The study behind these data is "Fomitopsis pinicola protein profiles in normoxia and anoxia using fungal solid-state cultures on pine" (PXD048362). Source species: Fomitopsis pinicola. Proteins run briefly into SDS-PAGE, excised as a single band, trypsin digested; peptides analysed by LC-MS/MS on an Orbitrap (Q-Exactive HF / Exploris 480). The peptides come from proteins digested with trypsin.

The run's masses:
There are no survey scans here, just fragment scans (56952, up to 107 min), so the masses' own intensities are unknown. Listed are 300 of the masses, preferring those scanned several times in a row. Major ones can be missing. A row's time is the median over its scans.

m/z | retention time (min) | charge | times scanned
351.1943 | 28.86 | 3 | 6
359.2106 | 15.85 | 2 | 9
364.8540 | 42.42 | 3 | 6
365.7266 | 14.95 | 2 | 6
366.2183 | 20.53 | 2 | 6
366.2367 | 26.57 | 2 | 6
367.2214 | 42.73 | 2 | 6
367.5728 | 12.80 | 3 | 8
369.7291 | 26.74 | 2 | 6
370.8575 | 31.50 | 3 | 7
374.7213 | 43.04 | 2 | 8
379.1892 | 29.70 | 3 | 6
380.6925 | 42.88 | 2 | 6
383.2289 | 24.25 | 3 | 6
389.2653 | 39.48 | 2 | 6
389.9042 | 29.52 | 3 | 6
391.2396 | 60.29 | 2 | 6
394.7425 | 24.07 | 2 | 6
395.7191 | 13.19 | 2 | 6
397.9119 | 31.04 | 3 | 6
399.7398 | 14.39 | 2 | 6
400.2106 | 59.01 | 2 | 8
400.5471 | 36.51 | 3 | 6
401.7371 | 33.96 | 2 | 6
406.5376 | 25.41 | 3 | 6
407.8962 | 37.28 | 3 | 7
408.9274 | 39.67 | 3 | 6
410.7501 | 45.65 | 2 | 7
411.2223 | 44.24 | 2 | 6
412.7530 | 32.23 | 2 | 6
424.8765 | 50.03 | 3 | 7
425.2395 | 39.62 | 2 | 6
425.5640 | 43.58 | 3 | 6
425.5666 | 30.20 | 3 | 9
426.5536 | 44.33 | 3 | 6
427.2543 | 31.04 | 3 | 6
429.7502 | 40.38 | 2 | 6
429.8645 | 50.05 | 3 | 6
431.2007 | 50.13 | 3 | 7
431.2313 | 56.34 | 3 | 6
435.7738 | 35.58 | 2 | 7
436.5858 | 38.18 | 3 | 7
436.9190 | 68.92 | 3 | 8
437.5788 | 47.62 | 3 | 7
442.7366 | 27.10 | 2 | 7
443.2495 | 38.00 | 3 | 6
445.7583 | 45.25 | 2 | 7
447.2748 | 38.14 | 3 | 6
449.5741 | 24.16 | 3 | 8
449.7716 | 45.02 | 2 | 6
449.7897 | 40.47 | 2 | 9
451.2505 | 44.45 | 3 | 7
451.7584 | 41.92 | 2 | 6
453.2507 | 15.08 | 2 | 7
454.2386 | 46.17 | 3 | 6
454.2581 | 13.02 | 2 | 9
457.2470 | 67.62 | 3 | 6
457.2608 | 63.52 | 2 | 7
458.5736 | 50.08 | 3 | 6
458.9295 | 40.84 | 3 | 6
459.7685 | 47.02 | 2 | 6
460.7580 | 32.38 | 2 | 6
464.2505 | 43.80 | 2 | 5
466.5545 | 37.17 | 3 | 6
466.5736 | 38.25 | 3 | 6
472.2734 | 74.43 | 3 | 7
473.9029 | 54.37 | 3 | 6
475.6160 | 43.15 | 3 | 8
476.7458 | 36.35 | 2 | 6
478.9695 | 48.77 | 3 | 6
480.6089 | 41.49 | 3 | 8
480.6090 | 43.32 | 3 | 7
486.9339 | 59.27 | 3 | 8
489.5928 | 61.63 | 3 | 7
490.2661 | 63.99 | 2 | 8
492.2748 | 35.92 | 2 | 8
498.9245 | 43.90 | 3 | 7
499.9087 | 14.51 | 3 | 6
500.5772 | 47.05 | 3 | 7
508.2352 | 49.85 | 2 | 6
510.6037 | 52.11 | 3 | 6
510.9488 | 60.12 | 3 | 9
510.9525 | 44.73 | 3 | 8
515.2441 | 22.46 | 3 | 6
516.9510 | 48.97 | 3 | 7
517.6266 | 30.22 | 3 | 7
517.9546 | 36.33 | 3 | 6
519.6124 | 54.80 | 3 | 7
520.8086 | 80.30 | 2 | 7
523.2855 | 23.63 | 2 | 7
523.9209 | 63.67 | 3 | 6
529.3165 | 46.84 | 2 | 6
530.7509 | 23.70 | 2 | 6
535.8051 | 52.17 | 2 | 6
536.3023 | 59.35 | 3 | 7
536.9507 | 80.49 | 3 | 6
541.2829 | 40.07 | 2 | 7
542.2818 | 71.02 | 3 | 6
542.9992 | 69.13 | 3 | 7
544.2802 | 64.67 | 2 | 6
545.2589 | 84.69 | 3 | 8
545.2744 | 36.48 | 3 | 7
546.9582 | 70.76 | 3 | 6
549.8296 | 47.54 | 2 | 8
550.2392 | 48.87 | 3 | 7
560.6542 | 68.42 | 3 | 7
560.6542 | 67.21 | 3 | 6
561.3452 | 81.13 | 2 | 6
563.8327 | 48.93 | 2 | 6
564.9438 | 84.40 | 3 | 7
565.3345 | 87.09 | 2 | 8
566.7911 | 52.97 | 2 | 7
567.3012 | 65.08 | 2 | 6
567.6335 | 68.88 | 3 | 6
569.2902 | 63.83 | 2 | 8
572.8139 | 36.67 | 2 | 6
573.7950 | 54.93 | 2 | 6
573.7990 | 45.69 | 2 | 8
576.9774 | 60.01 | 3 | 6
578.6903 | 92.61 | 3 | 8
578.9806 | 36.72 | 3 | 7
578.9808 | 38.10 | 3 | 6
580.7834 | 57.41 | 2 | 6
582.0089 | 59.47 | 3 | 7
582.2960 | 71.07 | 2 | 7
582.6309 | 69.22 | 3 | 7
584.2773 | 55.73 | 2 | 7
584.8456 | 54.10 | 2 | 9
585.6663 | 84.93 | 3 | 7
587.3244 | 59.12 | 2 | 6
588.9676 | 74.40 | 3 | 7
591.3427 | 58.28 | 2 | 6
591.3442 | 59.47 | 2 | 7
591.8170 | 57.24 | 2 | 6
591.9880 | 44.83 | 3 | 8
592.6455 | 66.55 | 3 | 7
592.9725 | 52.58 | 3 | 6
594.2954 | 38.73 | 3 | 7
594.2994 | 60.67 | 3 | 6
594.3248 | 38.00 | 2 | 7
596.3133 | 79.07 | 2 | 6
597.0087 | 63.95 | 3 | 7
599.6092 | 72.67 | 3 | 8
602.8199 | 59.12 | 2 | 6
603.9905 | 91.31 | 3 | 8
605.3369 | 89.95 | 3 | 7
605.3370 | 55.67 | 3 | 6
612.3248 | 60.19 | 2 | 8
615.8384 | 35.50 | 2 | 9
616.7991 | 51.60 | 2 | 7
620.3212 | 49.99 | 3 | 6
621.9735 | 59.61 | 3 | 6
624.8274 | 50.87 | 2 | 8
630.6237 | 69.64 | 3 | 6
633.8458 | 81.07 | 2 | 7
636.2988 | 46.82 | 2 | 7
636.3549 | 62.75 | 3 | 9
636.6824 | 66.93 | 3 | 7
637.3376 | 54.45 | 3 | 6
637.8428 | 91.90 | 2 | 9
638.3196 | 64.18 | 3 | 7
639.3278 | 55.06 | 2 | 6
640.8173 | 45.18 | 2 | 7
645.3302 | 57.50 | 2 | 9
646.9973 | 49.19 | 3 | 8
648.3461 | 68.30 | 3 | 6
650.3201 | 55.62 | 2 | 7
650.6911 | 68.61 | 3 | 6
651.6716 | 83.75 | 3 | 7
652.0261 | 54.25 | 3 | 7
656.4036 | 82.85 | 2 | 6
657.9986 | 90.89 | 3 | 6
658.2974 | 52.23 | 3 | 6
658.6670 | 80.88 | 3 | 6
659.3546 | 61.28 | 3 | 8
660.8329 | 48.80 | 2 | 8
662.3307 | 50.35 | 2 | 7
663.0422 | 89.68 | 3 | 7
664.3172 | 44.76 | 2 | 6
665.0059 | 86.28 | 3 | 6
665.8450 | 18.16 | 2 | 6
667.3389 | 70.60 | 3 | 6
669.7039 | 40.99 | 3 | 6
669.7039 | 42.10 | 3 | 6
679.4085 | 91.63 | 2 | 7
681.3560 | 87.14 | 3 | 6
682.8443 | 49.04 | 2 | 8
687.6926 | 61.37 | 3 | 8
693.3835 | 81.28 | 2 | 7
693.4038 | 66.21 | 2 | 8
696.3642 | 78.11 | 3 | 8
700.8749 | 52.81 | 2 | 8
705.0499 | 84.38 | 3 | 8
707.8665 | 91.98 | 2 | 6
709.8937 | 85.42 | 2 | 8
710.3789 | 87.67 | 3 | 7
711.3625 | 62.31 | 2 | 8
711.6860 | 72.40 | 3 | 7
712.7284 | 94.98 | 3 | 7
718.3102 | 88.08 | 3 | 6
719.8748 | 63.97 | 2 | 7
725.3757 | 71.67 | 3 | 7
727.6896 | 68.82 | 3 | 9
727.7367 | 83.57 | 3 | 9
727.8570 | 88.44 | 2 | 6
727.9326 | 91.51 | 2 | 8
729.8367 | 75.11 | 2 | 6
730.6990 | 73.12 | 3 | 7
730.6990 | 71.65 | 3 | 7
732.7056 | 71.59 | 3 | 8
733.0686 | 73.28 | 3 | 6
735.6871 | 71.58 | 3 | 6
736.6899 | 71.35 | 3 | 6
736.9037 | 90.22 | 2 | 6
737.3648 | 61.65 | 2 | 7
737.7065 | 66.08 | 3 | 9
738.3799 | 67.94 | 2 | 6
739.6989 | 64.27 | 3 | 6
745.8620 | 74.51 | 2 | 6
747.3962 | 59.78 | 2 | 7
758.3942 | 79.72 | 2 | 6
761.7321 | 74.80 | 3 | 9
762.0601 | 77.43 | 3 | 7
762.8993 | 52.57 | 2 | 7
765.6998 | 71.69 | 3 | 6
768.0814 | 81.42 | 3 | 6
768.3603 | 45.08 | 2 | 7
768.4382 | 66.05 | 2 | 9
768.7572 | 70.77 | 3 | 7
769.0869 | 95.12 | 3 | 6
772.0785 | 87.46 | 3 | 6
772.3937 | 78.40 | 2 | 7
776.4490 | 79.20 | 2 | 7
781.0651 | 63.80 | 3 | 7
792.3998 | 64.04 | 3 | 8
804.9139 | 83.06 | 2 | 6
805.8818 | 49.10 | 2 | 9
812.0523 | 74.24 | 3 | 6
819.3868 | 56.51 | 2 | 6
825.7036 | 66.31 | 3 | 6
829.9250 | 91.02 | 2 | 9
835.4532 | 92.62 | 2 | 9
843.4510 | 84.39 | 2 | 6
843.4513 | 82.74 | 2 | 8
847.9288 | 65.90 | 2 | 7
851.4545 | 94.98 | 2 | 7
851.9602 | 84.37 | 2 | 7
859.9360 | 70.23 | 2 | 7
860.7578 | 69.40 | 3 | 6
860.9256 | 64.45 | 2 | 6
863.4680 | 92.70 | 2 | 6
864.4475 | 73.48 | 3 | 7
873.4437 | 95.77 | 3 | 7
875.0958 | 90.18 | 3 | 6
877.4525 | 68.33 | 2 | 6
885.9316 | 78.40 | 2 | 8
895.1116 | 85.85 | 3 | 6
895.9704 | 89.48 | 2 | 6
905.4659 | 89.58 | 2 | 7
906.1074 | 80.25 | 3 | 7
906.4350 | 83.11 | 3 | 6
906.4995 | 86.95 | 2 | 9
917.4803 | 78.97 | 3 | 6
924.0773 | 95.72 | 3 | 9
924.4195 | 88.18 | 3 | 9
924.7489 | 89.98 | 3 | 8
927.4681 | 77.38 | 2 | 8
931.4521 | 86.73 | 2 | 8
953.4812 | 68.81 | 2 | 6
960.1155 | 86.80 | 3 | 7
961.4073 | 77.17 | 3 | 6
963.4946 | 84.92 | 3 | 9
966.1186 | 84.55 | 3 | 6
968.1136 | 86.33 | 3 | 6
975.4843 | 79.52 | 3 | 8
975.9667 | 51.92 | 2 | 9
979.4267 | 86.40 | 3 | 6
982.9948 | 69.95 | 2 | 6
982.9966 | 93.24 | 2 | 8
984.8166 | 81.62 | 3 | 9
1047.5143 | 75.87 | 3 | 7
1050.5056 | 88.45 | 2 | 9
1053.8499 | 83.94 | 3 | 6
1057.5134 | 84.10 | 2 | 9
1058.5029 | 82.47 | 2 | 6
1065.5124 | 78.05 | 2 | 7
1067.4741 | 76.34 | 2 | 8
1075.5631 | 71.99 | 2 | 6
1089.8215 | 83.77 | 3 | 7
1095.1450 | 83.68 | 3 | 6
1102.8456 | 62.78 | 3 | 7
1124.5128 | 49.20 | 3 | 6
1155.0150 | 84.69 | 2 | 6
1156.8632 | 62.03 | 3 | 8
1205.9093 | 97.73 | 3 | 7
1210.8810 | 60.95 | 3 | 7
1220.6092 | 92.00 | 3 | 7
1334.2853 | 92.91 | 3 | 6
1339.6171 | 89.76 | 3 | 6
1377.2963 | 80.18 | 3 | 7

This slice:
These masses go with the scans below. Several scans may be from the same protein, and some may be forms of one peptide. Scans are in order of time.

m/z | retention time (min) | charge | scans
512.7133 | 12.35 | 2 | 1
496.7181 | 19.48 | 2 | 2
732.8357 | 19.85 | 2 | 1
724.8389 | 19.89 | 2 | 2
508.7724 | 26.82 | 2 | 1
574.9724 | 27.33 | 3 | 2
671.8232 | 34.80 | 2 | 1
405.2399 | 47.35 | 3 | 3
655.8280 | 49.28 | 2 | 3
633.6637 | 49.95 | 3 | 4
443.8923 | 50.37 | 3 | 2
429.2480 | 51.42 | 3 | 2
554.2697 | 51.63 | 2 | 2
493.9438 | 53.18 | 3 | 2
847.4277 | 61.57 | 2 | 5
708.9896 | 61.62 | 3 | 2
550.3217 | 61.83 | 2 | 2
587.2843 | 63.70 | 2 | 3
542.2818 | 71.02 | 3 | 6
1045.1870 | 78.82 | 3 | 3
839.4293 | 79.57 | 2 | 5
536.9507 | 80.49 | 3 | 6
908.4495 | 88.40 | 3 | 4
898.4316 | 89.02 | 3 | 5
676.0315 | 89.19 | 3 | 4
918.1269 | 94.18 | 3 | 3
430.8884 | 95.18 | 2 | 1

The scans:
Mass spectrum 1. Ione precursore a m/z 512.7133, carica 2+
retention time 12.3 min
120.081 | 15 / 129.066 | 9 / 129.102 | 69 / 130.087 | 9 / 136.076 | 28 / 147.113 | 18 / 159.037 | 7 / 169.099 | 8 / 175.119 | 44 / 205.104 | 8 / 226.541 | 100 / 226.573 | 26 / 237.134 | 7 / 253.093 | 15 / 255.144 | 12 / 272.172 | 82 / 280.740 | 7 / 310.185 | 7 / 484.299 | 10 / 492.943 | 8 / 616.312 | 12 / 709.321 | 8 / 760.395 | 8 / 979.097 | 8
Peptide call: NM[+15.9949]M[+15.9949]AASDPR - 90%
Source protein: Tubulin beta chain (FOMPIDRAFT_1025416, S8DUQ8, Fomitopsis schrenkii)
Peak annotations: 175.119 is y_1, 272.172 is y_2, 616.312 is y_6, 255.144 is y_2-NH3

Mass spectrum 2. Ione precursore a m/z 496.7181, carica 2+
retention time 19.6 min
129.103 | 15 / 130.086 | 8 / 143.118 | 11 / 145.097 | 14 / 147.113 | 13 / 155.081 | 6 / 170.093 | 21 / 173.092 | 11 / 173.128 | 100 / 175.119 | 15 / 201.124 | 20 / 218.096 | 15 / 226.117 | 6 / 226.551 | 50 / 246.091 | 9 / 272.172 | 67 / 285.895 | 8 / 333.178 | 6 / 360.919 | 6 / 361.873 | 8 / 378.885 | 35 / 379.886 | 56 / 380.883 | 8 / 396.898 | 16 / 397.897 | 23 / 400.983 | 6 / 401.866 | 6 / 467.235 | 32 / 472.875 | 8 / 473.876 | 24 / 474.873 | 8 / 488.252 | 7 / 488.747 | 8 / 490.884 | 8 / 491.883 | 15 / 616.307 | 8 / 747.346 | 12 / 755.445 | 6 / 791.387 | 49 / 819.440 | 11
Against scan 1, the neutral mass is about 31.99 Da lighter. The peaks in common include that scan's y_1, y_2 and y_6.
Peptide call: NMMAASDPR - 99%
Source protein: Tubulin beta chain (FOMPIDRAFT_1025416, S8DUQ8, Fomitopsis schrenkii)
Peak annotations: 175.119 is y_1, 272.172 is y_2, 616.307 is y_6, 747.346 is y_7, 246.091 is b_2, 218.096 is a_2

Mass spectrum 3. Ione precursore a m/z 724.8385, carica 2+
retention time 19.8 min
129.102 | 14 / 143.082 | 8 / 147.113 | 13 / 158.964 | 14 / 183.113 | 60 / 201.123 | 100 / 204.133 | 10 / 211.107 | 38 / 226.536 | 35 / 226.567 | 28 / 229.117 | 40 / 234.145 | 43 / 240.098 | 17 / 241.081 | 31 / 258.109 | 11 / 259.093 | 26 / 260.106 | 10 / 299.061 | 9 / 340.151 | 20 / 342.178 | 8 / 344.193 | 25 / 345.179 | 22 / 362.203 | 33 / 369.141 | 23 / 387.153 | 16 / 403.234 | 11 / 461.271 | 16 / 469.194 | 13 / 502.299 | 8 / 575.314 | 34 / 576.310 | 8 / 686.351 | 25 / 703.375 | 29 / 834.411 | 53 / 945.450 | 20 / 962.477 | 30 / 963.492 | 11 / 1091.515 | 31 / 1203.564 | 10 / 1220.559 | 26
Peptide call: EVEEQMQNVQSK - 99%
Source protein: Tubulin beta chain (FOMPIDRAFT_1025416, S8DUQ8, Fomitopsis schrenkii)
Peak annotations: 147.113 is y_1, 234.145 is y_2, 362.203 is y_3, 461.271 is y_4, 575.314 is y_5, 703.375 is y_6, 834.411 is y_7, 962.477 is y_8, 1091.515 is y_9, 1220.559 is y_10, 229.117 is b_2, 129.102 is y_1-H2O, 344.193 is y_3-H2O, 345.179 is y_3-NH3, 686.351 is y_6-NH3, 945.450 is y_8-NH3, 211.107 is b_2-H2O, 340.151 is b_3-H2O, 469.194 is b_4-H2O, 201.123 is a_2, 240.098 is int(EQ-H2O), 241.081 is int(EE-H2O), 258.109 is int(EQ), 259.093 is int(EE), 260.106 is int(QM), 342.178 is int(QNV), 369.141 is int(EEQ-H2O), 387.153 is int(EEQ)

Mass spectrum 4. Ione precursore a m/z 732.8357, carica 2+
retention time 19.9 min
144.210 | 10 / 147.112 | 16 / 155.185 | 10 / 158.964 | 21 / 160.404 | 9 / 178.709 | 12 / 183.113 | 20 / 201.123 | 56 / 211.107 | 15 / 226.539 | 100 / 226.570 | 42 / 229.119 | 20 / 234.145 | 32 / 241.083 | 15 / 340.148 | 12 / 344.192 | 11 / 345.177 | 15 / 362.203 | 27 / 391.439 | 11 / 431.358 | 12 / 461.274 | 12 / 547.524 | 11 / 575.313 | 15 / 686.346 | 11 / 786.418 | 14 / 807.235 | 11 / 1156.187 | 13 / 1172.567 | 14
Against scan 3, the neutral mass is about 15.99 Da heavier. Shared peaks include scan 3's b_2, y_1, y_2, y_3, y_4 and y_5.
Peptide call: EVEEQM[+15.9949]QNVQSK - 99%
Source protein: Tubulin beta chain (FOMPIDRAFT_1025416, S8DUQ8, Fomitopsis schrenkii)
Peak annotations: 147.112 is y_1, 234.145 is y_2, 362.203 is y_3, 461.274 is y_4, 575.313 is y_5, 229.119 is b_2, 344.192 is y_3-H2O, 345.177 is y_3-NH3, 686.346 is y_6-NH3, 211.107 is b_2-H2O, 340.148 is b_3-H2O, 201.123 is a_2

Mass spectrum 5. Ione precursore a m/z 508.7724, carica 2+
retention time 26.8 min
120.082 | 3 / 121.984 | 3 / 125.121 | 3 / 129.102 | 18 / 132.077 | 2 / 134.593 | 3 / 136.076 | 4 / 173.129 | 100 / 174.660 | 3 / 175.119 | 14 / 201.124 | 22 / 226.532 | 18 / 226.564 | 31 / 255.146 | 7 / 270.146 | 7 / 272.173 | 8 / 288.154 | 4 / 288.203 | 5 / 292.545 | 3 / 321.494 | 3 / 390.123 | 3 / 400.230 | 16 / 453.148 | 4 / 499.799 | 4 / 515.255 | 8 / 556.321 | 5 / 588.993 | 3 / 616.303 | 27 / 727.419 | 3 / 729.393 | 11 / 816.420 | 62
Peptide call: SLSITDQPR - 99%
Source protein: DUF1682-domain-containing protein (DAEQUDRAFT_736730, A0A165S604, Daedalea quercina)
Peak annotations: 175.119 is y_1, 272.173 is y_2, 400.230 is y_3, 515.255 is y_4, 616.303 is y_5, 729.393 is y_6, 816.420 is y_7, 201.124 is b_2, 288.154 is b_3, 255.146 is y_2-NH3, 270.146 is b_3-H2O, 173.129 is a_2

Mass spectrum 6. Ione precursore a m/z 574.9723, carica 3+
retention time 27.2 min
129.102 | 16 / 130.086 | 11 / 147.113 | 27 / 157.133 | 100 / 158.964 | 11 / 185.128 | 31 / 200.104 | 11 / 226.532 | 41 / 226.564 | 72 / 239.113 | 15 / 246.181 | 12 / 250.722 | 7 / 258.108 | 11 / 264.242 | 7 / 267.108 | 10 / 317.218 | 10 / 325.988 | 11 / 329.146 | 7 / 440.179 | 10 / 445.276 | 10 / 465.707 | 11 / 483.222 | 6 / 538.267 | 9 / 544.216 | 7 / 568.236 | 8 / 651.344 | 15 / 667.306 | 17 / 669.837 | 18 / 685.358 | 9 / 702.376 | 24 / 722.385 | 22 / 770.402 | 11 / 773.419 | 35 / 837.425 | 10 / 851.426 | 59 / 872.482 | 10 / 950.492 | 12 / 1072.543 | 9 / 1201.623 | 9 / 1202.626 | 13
Peptide call: AIVTHEAEVAQEQAVK - 99%
Source protein: Caprin-1 dimerization domain-containing protein (FOMPIDRAFT_1163614, S8FEH1, Fomitopsis schrenkii)
Peak annotations: 147.113 is y_1, 246.181 is y_2, 317.218 is y_3, 445.276 is y_4, 702.376 is y_6, 773.419 is y_7, 872.482 is y_8, 669.837 is y_12++, 185.128 is b_2, 651.344 is b_6, 722.385 is b_7, 851.426 is b_8, 950.492 is b_9, 129.102 is y_1-H2O, 130.086 is y_1-NH3, 685.358 is y_6-NH3, 157.133 is a_2, 200.104 is int(AQ), 239.113 is int(TH), 258.108 is int(QE), 267.108 is int(HE), 329.146 is int(AQE)

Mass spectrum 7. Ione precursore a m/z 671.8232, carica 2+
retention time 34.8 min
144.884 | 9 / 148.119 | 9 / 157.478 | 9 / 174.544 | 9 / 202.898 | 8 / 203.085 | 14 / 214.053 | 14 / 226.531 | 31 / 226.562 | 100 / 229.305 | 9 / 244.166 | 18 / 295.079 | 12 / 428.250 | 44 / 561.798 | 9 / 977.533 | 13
Peptide call: M[+15.9949]M[+15.9949]ATYSVVPSPK - 90%
Source protein: Tubulin beta chain (FOMPIDRAFT_1025416, S8DUQ8, Fomitopsis schrenkii)
Peak annotations: 244.166 is y_2, 428.250 is y_4, 977.533 is y_9, 295.079 is b_2

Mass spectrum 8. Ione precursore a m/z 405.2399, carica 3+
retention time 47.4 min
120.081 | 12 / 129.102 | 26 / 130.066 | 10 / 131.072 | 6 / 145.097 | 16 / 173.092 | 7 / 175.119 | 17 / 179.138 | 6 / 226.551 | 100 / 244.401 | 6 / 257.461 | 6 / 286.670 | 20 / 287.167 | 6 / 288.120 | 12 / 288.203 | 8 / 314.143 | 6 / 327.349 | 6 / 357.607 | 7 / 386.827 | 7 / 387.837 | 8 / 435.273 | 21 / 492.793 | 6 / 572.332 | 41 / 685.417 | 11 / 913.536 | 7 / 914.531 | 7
Peptide call: KTADLIHFLR - 99%
Source protein: Caprin-1 dimerization domain-containing protein (FOMPIDRAFT_1163614, S8FEH1, Fomitopsis schrenkii)
Peak annotations: 175.119 is y_1, 288.203 is y_2, 435.273 is y_3, 572.332 is y_4, 286.670 is y_4++, 685.417 is y_5, 913.536 is y_7, 492.793 is y_8++, 288.120 is int(TAD), 120.081 is immonium F

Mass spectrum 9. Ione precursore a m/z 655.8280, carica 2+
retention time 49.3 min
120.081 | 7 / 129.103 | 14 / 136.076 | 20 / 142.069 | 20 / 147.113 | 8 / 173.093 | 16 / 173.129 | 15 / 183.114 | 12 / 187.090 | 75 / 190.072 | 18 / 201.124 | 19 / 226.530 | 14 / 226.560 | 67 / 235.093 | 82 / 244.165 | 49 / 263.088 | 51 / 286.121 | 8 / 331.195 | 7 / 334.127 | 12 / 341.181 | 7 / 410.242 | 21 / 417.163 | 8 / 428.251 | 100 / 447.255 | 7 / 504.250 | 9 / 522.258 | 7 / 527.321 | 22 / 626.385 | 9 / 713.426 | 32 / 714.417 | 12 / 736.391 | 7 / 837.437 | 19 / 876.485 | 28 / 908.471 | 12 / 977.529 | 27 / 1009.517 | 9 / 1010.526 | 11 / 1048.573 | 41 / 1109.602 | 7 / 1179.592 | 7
Against scan 7, this peptide measures about 31.99 Da lighter. The peaks in common include scan 7's y_2, y_4 and y_9. Shifted by that mass: scan 7's b_2 to 263.088.
Peptide call: MMATYSVVPSPK - 99%
Source protein: Tubulin beta chain (FOMPIDRAFT_1025416, S8DUQ8, Fomitopsis schrenkii)
Peak annotations: 147.113 is y_1, 244.165 is y_2, 331.195 is y_3, 428.251 is y_4, 527.321 is y_5, 626.385 is y_6, 713.426 is y_7, 876.485 is y_8, 977.529 is y_9, 1048.573 is y_10, 1179.592 is y_11, 263.088 is b_2, 334.127 is b_3, 129.103 is y_1-H2O, 410.242 is y_4-H2O, 417.163 is b_4-H2O, 235.093 is a_2, 173.093 is int(AT), 136.076 is immonium Y

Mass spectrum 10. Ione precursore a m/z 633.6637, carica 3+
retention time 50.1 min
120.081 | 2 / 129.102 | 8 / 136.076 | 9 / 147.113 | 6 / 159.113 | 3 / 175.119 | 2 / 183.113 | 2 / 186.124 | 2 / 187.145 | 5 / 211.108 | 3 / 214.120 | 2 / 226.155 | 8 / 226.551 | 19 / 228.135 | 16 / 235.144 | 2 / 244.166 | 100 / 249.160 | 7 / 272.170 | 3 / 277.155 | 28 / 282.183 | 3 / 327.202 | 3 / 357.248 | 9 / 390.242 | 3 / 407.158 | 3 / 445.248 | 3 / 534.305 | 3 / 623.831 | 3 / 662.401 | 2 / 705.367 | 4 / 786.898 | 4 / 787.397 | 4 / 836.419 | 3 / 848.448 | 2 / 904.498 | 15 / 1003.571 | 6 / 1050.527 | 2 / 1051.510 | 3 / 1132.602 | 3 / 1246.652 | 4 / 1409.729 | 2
Peptide call: INVYYNEVGANKYVPR - 99%
Source protein: Tubulin beta chain (FOMPIDRAFT_1025416, S8DUQ8, Fomitopsis schrenkii)
Peak annotations: 175.119 is y_1, 272.170 is y_2, 186.124 is y_3++, 534.305 is y_4, 662.401 is y_5, 904.498 is y_8, 1003.571 is y_9, 1132.602 is y_10, 1246.652 is y_11, 623.831 is y_11++, 1409.729 is y_12, 705.367 is y_12++, 786.898 is y_13++, 836.419 is y_14++, 228.135 is b_2, 327.202 is b_3, 211.108 is b_2-NH3, 407.158 is int(YNE), 136.076 is immonium Y, 787.397 is y_13++ iso1

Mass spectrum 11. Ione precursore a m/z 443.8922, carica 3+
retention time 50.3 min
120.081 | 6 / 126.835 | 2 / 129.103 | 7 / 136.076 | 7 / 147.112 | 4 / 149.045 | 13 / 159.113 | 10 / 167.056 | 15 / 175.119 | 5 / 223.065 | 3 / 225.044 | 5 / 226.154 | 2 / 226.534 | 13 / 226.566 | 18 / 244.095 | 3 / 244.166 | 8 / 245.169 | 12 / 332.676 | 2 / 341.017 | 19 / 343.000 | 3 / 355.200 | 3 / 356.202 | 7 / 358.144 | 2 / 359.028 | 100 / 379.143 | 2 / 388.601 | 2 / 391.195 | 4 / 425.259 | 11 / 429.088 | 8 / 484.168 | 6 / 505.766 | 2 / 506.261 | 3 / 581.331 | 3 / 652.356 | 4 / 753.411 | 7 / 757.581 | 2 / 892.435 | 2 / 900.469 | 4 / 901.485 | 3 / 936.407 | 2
Peptide call: VSDQFTAMFKR - 90%
Source protein: Tubulin beta chain (FOMPIDRAFT_1025416, S8DUQ8, Fomitopsis schrenkii)
Peak annotations: 175.119 is y_1, 581.331 is y_4, 652.356 is y_5, 753.411 is y_6, 900.469 is y_7, 505.766 is y_8-H2O++, 506.261 is y_8-NH3++, 159.113 is a_2, 120.081 is immonium F

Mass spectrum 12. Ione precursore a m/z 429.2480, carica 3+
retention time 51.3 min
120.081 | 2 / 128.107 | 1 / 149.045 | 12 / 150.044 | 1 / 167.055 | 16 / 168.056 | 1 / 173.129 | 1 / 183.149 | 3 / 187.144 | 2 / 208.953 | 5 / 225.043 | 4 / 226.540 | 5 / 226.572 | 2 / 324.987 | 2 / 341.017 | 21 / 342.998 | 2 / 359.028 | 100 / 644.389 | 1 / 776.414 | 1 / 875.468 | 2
Peptide call: VTPIVDMLNKR - 60%; other - 40%
Source protein: Caprin-1 dimerization domain-containing protein (FOMPIDRAFT_1163614, S8FEH1, Fomitopsis schrenkii), if the peptide is right
Peak annotations: 776.414 is y_6, 875.468 is y_7, 173.129 is a_2

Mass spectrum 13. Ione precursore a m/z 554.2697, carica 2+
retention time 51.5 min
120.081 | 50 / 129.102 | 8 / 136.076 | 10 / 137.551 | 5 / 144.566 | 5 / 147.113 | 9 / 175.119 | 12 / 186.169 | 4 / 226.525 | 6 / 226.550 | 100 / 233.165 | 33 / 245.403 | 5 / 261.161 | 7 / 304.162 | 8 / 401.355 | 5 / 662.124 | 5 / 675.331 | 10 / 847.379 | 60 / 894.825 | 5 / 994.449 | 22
Peptide call: LFGDELEER - 99%
Source protein: Caprin-1 dimerization domain-containing protein (FOMPIDRAFT_1163614, S8FEH1, Fomitopsis schrenkii)
Peak annotations: 175.119 is y_1, 304.162 is y_2, 847.379 is y_7, 994.449 is y_8, 261.161 is b_2, 675.331 is b_6, 233.165 is a_2, 120.081 is immonium F

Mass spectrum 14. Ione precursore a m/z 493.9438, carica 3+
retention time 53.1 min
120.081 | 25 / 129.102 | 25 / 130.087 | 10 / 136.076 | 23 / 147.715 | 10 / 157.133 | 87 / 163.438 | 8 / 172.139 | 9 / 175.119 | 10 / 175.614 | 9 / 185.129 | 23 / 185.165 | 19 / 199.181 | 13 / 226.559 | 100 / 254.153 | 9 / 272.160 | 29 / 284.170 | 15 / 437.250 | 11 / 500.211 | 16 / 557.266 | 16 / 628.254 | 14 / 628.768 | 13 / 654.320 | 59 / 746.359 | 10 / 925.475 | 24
Peptide call: ALSALVASLPASDHK - 90%
Source protein: COP9 signalosome complex subunit 6 (FOMPIDRAFT_1024332, S8FBV7, Fomitopsis schrenkii)
Peak annotations: 284.170 is y_2, 557.266 is y_5, 654.320 is y_6, 925.475 is y_9, 185.129 is b_2, 272.160 is b_3, 129.102 is y_1-H2O, 130.087 is y_1-NH3, 254.153 is b_3-H2O, 157.133 is a_2

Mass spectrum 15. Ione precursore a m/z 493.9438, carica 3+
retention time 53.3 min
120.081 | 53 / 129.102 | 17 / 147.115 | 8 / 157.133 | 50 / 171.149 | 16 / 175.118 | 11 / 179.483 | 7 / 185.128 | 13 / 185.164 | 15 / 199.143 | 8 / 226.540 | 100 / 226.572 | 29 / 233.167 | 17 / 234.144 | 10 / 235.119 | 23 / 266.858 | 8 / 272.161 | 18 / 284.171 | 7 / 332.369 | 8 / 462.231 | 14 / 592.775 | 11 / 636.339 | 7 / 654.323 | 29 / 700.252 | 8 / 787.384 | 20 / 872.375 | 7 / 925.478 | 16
Same precursor as scan 14 and at about the same time. Recurring here: that scan's b_2, b_3, y_2, y_6 and y_9.
Peptide call: ALSALVASLPASDHK - 90%
Source protein: COP9 signalosome complex subunit 6 (FOMPIDRAFT_1024332, S8FBV7, Fomitopsis schrenkii)
Peak annotations: 147.115 is y_1, 284.171 is y_2, 654.323 is y_6, 925.478 is y_9, 185.128 is b_2, 272.161 is b_3, 129.102 is y_1-H2O, 157.133 is a_2

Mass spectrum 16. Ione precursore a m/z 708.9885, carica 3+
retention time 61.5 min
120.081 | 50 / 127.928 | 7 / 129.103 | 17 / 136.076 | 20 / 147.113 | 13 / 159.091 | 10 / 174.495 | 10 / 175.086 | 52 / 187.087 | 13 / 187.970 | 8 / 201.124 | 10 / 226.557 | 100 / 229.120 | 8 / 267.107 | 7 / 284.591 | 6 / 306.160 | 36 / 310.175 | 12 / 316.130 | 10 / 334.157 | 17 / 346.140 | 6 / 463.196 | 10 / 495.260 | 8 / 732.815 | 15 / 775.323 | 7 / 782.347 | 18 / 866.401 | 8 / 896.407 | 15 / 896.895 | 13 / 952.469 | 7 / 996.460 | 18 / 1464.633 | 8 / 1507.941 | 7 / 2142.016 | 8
Peptide call: FWEVVSDEHGIDTDGQYK - 90%
Source protein: Tubulin beta chain (FOMPIDRAFT_1025416, S8DUQ8, Fomitopsis schrenkii)
Peak annotations: 147.113 is y_1, 310.175 is y_2, 495.260 is y_4, 996.460 is y_9, 1464.633 is y_13, 732.815 is y_13++, 782.347 is y_14++, 896.407 is y_16++, 334.157 is b_2, 463.196 is b_3, 129.103 is y_1-H2O, 306.160 is a_2, 201.124 is int(EV-CO), 229.120 is int(EV), 267.107 is int(EH), 316.130 is int(WE), 120.081 is immonium F, 136.076 is immonium Y, 159.091 is immonium W

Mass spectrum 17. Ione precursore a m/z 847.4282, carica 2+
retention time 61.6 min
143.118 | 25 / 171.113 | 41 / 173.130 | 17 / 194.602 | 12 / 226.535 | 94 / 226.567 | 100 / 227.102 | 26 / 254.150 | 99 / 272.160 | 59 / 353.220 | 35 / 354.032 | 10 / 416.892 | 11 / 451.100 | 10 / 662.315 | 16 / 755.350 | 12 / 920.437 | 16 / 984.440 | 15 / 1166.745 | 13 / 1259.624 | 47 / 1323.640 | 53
Peptide call: AVTVPELTQQM[+15.9949]FDAK - 90%
Source protein: Tubulin beta chain (FOMPIDRAFT_1025416, S8DUQ8, Fomitopsis schrenkii)
Peak annotations: 755.350 is y_6, 984.440 is y_8, 1323.640 is y_11, 662.315 is y_11++, 171.113 is b_2, 272.160 is b_3, 1259.624 is y_11-CH4SO, 254.150 is b_3-H2O, 353.220 is b_4-H2O, 143.118 is a_2, 227.102 is int(PE)

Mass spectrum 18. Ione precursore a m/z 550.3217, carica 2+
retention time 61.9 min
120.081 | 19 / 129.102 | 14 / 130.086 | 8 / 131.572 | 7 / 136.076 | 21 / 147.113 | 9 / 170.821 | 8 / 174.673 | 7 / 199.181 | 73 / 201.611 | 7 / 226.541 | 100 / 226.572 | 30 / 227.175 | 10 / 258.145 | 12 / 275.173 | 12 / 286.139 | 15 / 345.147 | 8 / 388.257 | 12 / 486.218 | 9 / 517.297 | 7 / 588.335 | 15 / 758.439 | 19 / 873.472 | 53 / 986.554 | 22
Peptide call: ILDGLAELQK - 99%
Source protein: NADP-dependent oxidoreductase domain-containing protein (FOMPIDRAFT_91744, S8EDM6, Fomitopsis schrenkii)
Peak annotations: 147.113 is y_1, 275.173 is y_2, 388.257 is y_3, 517.297 is y_4, 588.335 is y_5, 758.439 is y_7, 873.472 is y_8, 986.554 is y_9, 227.175 is b_2, 129.102 is y_1-H2O, 130.086 is y_1-NH3, 258.145 is y_2-NH3, 199.181 is a_2, 286.139 is int(LDG)

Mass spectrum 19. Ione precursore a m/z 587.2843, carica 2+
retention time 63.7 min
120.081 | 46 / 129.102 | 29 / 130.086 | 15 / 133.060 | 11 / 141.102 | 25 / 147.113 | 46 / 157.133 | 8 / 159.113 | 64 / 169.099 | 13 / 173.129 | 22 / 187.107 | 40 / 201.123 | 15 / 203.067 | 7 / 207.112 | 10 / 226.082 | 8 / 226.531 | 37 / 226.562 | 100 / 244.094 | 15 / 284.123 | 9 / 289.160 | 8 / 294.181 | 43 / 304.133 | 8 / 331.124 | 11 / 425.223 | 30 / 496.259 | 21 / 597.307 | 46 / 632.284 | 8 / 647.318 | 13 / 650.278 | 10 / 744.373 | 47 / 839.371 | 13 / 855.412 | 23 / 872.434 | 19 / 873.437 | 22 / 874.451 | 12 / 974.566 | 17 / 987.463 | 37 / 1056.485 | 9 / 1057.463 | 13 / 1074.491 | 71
Against scan 11, this peptide measures about 156.10 Da lighter. Moved by the same mass: scan 11's y_4 to 425.223 (y_3 here), y_5 to 496.259 (y_4 here), y_6 to 597.307 (y_5 here), y_7 to 744.373 (y_6 here).
Peptide call: VSDQFTAMFK - 99%
Source protein: Tubulin beta chain (FOMPIDRAFT_1025416, S8DUQ8, Fomitopsis schrenkii)
Peak annotations: 147.113 is y_1, 294.181 is y_2, 425.223 is y_3, 496.259 is y_4, 597.307 is y_5, 744.373 is y_6, 872.434 is y_7, 987.463 is y_8, 1074.491 is y_9, 187.107 is b_2, 129.102 is y_1-H2O, 130.086 is y_1-NH3, 855.412 is y_7-NH3, 1056.485 is y_9-H2O, 1057.463 is y_9-NH3, 169.099 is b_2-H2O, 284.123 is b_3-H2O, 159.113 is a_2, 203.067 is int(SD), 244.094 is int(DQ), 304.133 is int(TAM), 331.124 is int(SDQ), 120.081 is immonium F

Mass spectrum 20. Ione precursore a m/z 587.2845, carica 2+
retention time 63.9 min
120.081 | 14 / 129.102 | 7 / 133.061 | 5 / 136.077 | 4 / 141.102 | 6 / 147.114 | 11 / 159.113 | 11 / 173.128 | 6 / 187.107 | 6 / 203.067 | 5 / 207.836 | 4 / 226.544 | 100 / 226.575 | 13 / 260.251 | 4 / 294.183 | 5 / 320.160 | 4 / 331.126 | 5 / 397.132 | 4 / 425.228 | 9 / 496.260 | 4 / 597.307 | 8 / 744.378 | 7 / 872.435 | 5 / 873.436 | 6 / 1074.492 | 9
The same precursor as scan 19 and at about the same time. Recurring here: that scan's y_1, y_2, y_3, y_4, y_5, y_6, y_7 and y_9.
Peptide call: VSDQFTAMFK - 99%
Source protein: Tubulin beta chain (FOMPIDRAFT_1025416, S8DUQ8, Fomitopsis schrenkii)
Peak annotations: 147.114 is y_1, 294.183 is y_2, 425.228 is y_3, 496.260 is y_4, 597.307 is y_5, 744.378 is y_6, 872.435 is y_7, 1074.492 is y_9, 187.107 is b_2, 129.102 is y_1-H2O, 159.113 is a_2, 320.160 is int(FTA), 331.126 is int(SDQ), 120.081 is immonium F

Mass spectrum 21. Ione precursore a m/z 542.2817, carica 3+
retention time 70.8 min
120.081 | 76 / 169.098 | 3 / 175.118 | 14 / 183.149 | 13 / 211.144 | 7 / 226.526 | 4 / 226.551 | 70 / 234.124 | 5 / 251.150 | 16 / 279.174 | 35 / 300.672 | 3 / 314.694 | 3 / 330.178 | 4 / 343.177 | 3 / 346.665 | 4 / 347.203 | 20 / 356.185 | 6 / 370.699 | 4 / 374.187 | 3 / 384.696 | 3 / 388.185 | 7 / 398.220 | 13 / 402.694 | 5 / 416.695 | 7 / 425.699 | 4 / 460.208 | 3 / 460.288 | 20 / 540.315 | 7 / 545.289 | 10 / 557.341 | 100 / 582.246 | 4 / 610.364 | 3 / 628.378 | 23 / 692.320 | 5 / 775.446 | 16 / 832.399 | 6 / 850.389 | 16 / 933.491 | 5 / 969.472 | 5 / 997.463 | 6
Peptide call: LHFFM[+15.9949]TGFAPLTAR - 99%
Source protein: Tubulin beta chain (FOMPIDRAFT_1025416, S8DUQ8, Fomitopsis schrenkii)
Peak annotations: 175.118 is y_1, 347.203 is y_3, 460.288 is y_4, 557.341 is y_5, 279.174 is y_5++, 628.378 is y_6, 314.694 is y_6++, 775.446 is y_7, 251.150 is b_2, 398.220 is b_3, 545.289 is b_4, 692.320 is b_5, 346.665 is b_5++, 850.389 is b_7, 425.699 is b_7++, 997.463 is b_8, 330.178 is y_3-NH3, 540.315 is y_5-NH3, 610.364 is y_6-H2O, 388.185 is b_6-H2O++, 416.695 is b_7-H2O++, 169.098 is int(AP), 183.149 is int(PL-CO), 211.144 is int(PL), 120.081 is immonium F

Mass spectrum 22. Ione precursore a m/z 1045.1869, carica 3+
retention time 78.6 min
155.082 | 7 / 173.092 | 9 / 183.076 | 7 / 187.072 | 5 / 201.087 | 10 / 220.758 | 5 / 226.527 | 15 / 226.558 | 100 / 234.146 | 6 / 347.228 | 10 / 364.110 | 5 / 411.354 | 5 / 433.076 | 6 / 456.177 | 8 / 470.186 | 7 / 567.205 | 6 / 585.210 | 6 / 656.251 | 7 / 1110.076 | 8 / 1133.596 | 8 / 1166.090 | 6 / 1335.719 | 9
Peptide call: EAEGTDALQGFQITHSLGGGTGAGM[+15.9949]GTLLISK - 60%; other - 40%
Source protein: Tubulin beta chain (FOMPIDRAFT_1025416, S8DUQ8, Fomitopsis schrenkii), if the peptide is right
Peak annotations: 234.146 is y_2, 347.228 is y_3, 1110.076 is y_23++, 201.087 is b_2, 183.076 is b_2-H2O, 470.186 is b_5-H2O, 585.210 is b_6-H2O, 656.251 is b_7-H2O, 173.092 is a_2

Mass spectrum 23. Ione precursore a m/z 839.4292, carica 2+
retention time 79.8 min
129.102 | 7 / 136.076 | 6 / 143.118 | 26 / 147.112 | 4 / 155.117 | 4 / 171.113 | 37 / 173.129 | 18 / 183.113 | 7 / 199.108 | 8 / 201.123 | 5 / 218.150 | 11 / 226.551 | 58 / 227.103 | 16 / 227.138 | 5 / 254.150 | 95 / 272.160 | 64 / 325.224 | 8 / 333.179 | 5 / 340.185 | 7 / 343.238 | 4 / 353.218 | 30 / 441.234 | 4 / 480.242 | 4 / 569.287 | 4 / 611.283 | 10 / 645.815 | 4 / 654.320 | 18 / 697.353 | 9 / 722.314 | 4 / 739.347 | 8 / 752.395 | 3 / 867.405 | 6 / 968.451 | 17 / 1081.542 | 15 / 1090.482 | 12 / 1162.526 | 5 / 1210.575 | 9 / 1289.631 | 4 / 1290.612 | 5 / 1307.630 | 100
Against scan 17, this peptide measures about 16.00 Da lighter. Shared peaks include that scan's b_2 and b_3. Moved by the same mass, divided by the ion's charge: scan 17's y_6 to 739.347, y_8 to 968.451, y_11 to 1307.630, y_11++ to 654.320.
Peptide call: AVTVPELTQQMFDAK - 99%
Source protein: Tubulin beta chain (FOMPIDRAFT_1025416, S8DUQ8, Fomitopsis schrenkii)
Peak annotations: 147.112 is y_1, 218.150 is y_2, 333.179 is y_3, 480.242 is y_4, 611.283 is y_5, 739.347 is y_6, 867.405 is y_7, 968.451 is y_8, 1081.542 is y_9, 1210.575 is y_10, 1307.630 is y_11, 654.320 is y_11++, 171.113 is b_2, 272.160 is b_3, 129.102 is y_1-H2O, 201.123 is y_2-NH3, 722.314 is y_6-NH3, 1289.631 is y_11-H2O, 1290.612 is y_11-NH3, 645.815 is y_11-NH3++, 254.150 is b_3-H2O, 353.218 is b_4-H2O, 143.118 is a_2, 199.108 is int(PE-CO), 227.103 is int(PE), 340.185 is int(PEL), 441.234 is int(PELT), 697.353 is int(PELTQQ)

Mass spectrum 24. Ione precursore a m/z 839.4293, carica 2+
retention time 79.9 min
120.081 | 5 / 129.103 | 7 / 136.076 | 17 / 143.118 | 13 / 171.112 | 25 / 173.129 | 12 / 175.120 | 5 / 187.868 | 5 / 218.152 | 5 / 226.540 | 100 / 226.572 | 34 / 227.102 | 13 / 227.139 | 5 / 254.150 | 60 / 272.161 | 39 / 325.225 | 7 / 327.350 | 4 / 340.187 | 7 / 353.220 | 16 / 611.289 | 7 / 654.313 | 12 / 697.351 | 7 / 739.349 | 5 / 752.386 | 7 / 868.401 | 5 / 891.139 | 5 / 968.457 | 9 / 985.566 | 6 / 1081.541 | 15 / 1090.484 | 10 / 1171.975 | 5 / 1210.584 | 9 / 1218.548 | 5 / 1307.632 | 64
Same precursor as scan 23 and at about the same time. Shared peaks include that scan's b_3, y_2, y_5, y_6, y_8, y_9, y_10 and y_11.
Peptide call: AVTVPELTQQMFDAK - 99%
Source protein: Tubulin beta chain (FOMPIDRAFT_1025416, S8DUQ8, Fomitopsis schrenkii)
Peak annotations: 218.152 is y_2, 611.289 is y_5, 739.349 is y_6, 968.457 is y_8, 1081.541 is y_9, 1210.584 is y_10, 1307.632 is y_11, 171.112 is b_2, 272.161 is b_3, 129.103 is y_1-H2O, 254.150 is b_3-H2O, 353.220 is b_4-H2O, 143.118 is a_2, 227.102 is int(PE), 340.187 is int(PEL), 697.351 is int(PELTQQ), 120.081 is immonium F

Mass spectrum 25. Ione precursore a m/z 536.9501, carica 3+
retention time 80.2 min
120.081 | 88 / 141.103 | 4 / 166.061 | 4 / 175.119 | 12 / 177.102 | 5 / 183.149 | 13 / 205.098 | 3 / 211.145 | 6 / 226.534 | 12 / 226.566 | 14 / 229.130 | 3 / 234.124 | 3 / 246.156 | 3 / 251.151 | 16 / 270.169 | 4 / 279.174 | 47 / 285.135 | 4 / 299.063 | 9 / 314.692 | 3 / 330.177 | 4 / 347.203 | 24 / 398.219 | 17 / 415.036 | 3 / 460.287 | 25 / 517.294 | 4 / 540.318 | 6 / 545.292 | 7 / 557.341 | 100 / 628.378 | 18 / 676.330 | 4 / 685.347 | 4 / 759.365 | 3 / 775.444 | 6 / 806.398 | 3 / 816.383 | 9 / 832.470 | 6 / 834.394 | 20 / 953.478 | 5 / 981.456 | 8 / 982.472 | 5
Against scan 21, this peptide measures about 15.99 Da lighter. The peaks in common include that scan's y_1, y_3, y_4, y_5, y_5++, y_6, y_6++ and y_7. Shifted by that mass: that scan's b_5 to 676.330, b_7 to 834.394, b_8 to 981.456.
Peptide call: LHFFMTGFAPLTAR - 99%
Source protein: Tubulin beta chain (FOMPIDRAFT_1025416, S8DUQ8, Fomitopsis schrenkii)
Peak annotations: 175.119 is y_1, 246.156 is y_2, 347.203 is y_3, 460.287 is y_4, 557.341 is y_5, 279.174 is y_5++, 628.378 is y_6, 314.692 is y_6++, 775.444 is y_7, 832.470 is y_8, 251.151 is b_2, 398.219 is b_3, 545.292 is b_4, 676.330 is b_5, 834.394 is b_7, 981.456 is b_8, 229.130 is y_2-NH3, 330.177 is y_3-NH3, 540.318 is y_5-NH3, 270.169 is y_5-H2O++, 759.365 is b_6-H2O, 816.383 is b_7-H2O, 517.294 is a_4, 806.398 is a_7, 177.102 is int(GF-CO), 183.149 is int(PL-CO), 205.098 is int(GF), 211.145 is int(PL), 285.135 is int(HF), 120.081 is immonium F

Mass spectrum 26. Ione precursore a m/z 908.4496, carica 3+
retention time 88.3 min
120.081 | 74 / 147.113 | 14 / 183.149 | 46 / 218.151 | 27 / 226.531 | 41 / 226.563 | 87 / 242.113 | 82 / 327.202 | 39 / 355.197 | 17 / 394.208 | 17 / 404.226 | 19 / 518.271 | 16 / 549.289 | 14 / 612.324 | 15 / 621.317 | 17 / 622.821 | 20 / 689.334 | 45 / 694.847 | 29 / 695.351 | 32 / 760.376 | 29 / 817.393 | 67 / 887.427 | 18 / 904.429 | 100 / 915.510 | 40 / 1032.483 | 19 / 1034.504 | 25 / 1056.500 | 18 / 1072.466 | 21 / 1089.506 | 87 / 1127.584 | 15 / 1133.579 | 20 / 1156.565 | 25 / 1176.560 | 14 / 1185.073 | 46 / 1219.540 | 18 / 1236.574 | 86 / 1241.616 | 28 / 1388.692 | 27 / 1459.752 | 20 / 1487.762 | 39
Peptide call: SGPLGSLFRPDNFVFGQSGAGNNWAK - 99%
Source protein: Tubulin beta chain (FOMPIDRAFT_1025416, S8DUQ8, Fomitopsis schrenkii)
Peak annotations: 147.113 is y_1, 218.151 is y_2, 404.226 is y_3, 518.271 is y_4, 689.334 is y_6, 760.376 is y_7, 817.393 is y_8, 904.429 is y_9, 1032.483 is y_10, 1089.506 is y_11, 1236.574 is y_12, 1056.500 is y_19++, 1156.565 is y_21++, 1185.073 is y_22++, 242.113 is b_3, 355.197 is b_4, 915.510 is b_9, 1127.584 is b_11, 1241.616 is b_12, 621.317 is b_12++, 1388.692 is b_13, 694.847 is b_13++, 1487.762 is b_14, 1219.540 is y_12-NH3, 1176.560 is y_22-NH3++, 394.208 is b_5-H2O, 327.202 is a_4, 120.081 is immonium F, 695.351 is b_13++ iso1

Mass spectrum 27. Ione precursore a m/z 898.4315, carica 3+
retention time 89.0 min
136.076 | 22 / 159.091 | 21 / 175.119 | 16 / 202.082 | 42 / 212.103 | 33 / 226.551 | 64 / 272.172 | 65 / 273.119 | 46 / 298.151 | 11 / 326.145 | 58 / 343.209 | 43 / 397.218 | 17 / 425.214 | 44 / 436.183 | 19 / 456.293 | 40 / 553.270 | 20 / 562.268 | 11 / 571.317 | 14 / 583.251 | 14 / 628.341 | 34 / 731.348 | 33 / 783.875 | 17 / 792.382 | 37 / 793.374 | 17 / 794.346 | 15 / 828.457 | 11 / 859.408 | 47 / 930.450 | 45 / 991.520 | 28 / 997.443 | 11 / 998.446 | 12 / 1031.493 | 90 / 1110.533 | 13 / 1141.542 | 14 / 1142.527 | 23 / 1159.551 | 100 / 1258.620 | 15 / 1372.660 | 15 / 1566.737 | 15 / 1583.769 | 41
Peptide call: NSAYFVEWIPNNVQTAQC[+57.0215]DIAPR - 99%
Source protein: Tubulin beta chain (FOMPIDRAFT_1025416, S8DUQ8, Fomitopsis schrenkii)
Peak annotations: 175.119 is y_1, 272.172 is y_2, 343.209 is y_3, 456.293 is y_4, 571.317 is y_5, 731.348 is y_6, 859.408 is y_7, 930.450 is y_8, 1031.493 is y_9, 1159.551 is y_10, 1258.620 is y_11, 1372.660 is y_12, 1583.769 is y_14, 792.382 is y_14++, 202.082 is b_2, 273.119 is b_3, 436.183 is b_4, 583.251 is b_5, 997.443 is b_8, 1110.533 is b_9, 1141.542 is y_10-H2O, 1142.527 is y_10-NH3, 1566.737 is y_14-NH3, 783.875 is y_14-NH3++, 212.103 is int(PN), 326.145 is int(PNN), 425.214 is int(PNNV), 553.270 is int(PNNVQ), 562.268 is int(FVEW), 136.076 is immonium Y, 159.091 is immonium W, 998.446 is b_8 iso1

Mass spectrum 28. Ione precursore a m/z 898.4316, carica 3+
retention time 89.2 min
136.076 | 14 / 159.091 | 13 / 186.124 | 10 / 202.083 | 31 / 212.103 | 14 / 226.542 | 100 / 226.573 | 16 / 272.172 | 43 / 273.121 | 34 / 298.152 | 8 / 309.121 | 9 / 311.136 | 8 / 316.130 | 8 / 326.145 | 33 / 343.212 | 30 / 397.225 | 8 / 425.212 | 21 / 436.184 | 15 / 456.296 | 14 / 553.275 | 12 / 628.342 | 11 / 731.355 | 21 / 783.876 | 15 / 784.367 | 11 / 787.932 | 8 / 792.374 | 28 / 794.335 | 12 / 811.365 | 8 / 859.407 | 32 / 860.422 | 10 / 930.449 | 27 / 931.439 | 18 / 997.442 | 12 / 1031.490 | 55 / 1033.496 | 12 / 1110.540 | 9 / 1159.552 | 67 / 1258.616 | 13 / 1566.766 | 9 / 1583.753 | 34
The same precursor as scan 27 and at about the same time. Recurring here: scan 27's y_6, y_7, y_8, y_9, y_10, y_11, y_14 and y_14++.
Peptide call: NSAYFVEWIPNNVQTAQC[+57.0215]DIAPR - 99%
Source protein: Tubulin beta chain (FOMPIDRAFT_1025416, S8DUQ8, Fomitopsis schrenkii)
Peak annotations: 272.172 is y_2, 343.212 is y_3, 456.296 is y_4, 731.355 is y_6, 859.407 is y_7, 930.449 is y_8, 1031.490 is y_9, 1159.552 is y_10, 1258.616 is y_11, 1583.753 is y_14, 792.374 is y_14++, 860.422 is y_22+++, 202.083 is b_2, 273.121 is b_3, 436.184 is b_4, 811.365 is b_7, 997.442 is b_8, 1110.540 is b_9, 783.876 is y_14-NH3++, 794.335 is b_7-NH3, 212.103 is int(PN), 316.130 is int(EW), 326.145 is int(PNN), 397.225 is int(WIP), 425.212 is int(PNNV), 553.275 is int(PNNVQ), 136.076 is immonium Y, 159.091 is immonium W

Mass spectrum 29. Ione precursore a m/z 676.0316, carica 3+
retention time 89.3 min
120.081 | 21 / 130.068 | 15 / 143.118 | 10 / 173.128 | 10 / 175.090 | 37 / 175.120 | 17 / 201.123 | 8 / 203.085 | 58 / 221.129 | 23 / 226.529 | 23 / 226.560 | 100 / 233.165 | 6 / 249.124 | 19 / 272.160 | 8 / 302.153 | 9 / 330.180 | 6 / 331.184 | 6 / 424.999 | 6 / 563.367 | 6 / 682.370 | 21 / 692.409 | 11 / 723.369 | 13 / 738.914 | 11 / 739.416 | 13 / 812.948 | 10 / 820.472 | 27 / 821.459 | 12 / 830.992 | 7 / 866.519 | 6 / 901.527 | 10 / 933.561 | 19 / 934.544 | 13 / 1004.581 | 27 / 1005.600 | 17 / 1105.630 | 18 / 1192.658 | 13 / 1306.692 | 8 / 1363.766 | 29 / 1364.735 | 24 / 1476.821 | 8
Peptide call: MAVTFLGNSTAIQELFKR - 99%
Source protein: Tubulin beta chain (FOMPIDRAFT_1025416, S8DUQ8, Fomitopsis schrenkii)
Peak annotations: 175.120 is y_1, 563.367 is y_4, 692.409 is y_5, 820.472 is y_6, 933.561 is y_7, 1004.581 is y_8, 1105.630 is y_9, 1192.658 is y_10, 1306.692 is y_11, 682.370 is y_12++, 1476.821 is y_13, 738.914 is y_13++, 203.085 is b_2, 302.153 is b_3, 175.090 is a_2, 173.128 is int(VT-CO), 201.123 is int(VT), 221.129 is int(TF-CO), 249.124 is int(TF), 272.160 is int(AVT), 120.081 is immonium F, 739.416 is y_13++ iso1

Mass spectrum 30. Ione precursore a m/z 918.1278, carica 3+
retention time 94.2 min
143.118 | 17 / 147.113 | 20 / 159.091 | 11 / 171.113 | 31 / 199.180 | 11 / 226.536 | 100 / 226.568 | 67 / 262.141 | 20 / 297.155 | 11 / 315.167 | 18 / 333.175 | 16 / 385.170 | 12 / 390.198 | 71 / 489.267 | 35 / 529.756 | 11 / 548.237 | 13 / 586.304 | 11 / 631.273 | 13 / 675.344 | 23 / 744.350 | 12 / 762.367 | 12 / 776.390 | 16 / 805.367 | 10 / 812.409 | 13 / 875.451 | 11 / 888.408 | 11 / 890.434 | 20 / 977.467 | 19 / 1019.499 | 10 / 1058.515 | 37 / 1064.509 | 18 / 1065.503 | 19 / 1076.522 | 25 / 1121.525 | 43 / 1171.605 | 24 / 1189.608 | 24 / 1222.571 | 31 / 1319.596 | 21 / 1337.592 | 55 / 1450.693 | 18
Peptide call: no confident match

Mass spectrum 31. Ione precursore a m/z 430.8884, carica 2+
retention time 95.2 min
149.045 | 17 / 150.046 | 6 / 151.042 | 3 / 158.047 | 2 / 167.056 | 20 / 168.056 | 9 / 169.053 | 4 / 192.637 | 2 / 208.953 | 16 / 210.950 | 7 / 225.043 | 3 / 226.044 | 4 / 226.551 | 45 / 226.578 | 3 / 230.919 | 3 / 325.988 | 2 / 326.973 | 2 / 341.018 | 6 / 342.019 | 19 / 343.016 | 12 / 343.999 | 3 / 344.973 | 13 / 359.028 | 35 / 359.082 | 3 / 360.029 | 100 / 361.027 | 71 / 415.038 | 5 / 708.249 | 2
Peptide call: no reliable match

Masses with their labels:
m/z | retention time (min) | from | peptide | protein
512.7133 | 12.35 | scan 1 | NM[+15.9949]M[+15.9949]AASDPR | Tubulin beta chain (S8DUQ8)
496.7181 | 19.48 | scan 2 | NMMAASDPR | Tubulin beta chain (S8DUQ8)
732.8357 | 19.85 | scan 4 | EVEEQM[+15.9949]QNVQSK | Tubulin beta chain (S8DUQ8)
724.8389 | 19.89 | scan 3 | EVEEQMQNVQSK | Tubulin beta chain (S8DUQ8)
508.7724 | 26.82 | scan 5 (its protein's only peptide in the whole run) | SLSITDQPR | DUF1682-domain-containing protein (A0A165S604) (rests on one peptide)
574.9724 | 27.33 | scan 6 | AIVTHEAEVAQEQAVK | Caprin-1 dimerization domain-containing protein (S8FEH1)
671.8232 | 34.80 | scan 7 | M[+15.9949]M[+15.9949]ATYSVVPSPK | Tubulin beta chain (S8DUQ8)
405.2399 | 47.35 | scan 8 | KTADLIHFLR | Caprin-1 dimerization domain-containing protein (S8FEH1)
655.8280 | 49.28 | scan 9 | MMATYSVVPSPK | Tubulin beta chain (S8DUQ8)
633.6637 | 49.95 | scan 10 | INVYYNEVGANKYVPR | Tubulin beta chain (S8DUQ8)
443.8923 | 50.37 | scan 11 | VSDQFTAMFKR | Tubulin beta chain (S8DUQ8)
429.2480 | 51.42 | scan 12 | VTPIVDMLNKR (uncertain) | Caprin-1 dimerization domain-containing protein (S8FEH1), if the peptide is right
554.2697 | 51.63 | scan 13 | LFGDELEER | Caprin-1 dimerization domain-containing protein (S8FEH1)
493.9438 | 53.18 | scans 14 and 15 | ALSALVASLPASDHK | COP9 signalosome complex subunit 6 (S8FBV7)
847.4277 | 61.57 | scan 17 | AVTVPELTQQM[+15.9949]FDAK | Tubulin beta chain (S8DUQ8)
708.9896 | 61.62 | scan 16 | FWEVVSDEHGIDTDGQYK | Tubulin beta chain (S8DUQ8)
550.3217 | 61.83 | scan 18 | ILDGLAELQK | NADP-dependent oxidoreductase domain-containing protein (S8EDM6)
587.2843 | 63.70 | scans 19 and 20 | VSDQFTAMFK | Tubulin beta chain (S8DUQ8)
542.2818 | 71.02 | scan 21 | LHFFM[+15.9949]TGFAPLTAR | Tubulin beta chain (S8DUQ8)
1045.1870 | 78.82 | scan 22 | EAEGTDALQGFQITHSLGGGTGAGM[+15.9949]GTLLISK (uncertain) | Tubulin beta chain (S8DUQ8), if the peptide is right
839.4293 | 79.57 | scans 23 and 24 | AVTVPELTQQMFDAK | Tubulin beta chain (S8DUQ8)
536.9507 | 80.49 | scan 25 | LHFFMTGFAPLTAR | Tubulin beta chain (S8DUQ8)
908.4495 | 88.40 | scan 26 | SGPLGSLFRPDNFVFGQSGAGNNWAK | Tubulin beta chain (S8DUQ8)
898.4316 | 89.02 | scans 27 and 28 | NSAYFVEWIPNNVQTAQC[+57.0215]DIAPR | Tubulin beta chain (S8DUQ8)
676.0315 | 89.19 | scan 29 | MAVTFLGNSTAIQELFKR | Tubulin beta chain (S8DUQ8)
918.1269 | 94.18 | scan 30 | unknown | -
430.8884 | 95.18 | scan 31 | unknown | -

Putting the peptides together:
- Scans 1, 2, 3, 4, 7, 9, 10, 11, 16, 17, 19, 20, 21, 23, 24, 25, 26, 27, 28 and 29: 12 peptides of Tubulin beta chain (FOMPIDRAFT_1025416, S8DUQ8, Fomitopsis schrenkii). These scans cover residues 20-37, 47-62, 78-103, 163-174, 263-276, 283-306, 325-359 and 363-391 of its 445 residues. Scan 22 may belong here too.
- Scans 6, 8 and 13: 3 peptides of Caprin-1 dimerization domain-containing protein (FOMPIDRAFT_1163614, S8FEH1, Fomitopsis schrenkii). These scans cover residues 151-166, 192-201 and 232-240 of its 612 residues. Scan 12 may belong here too.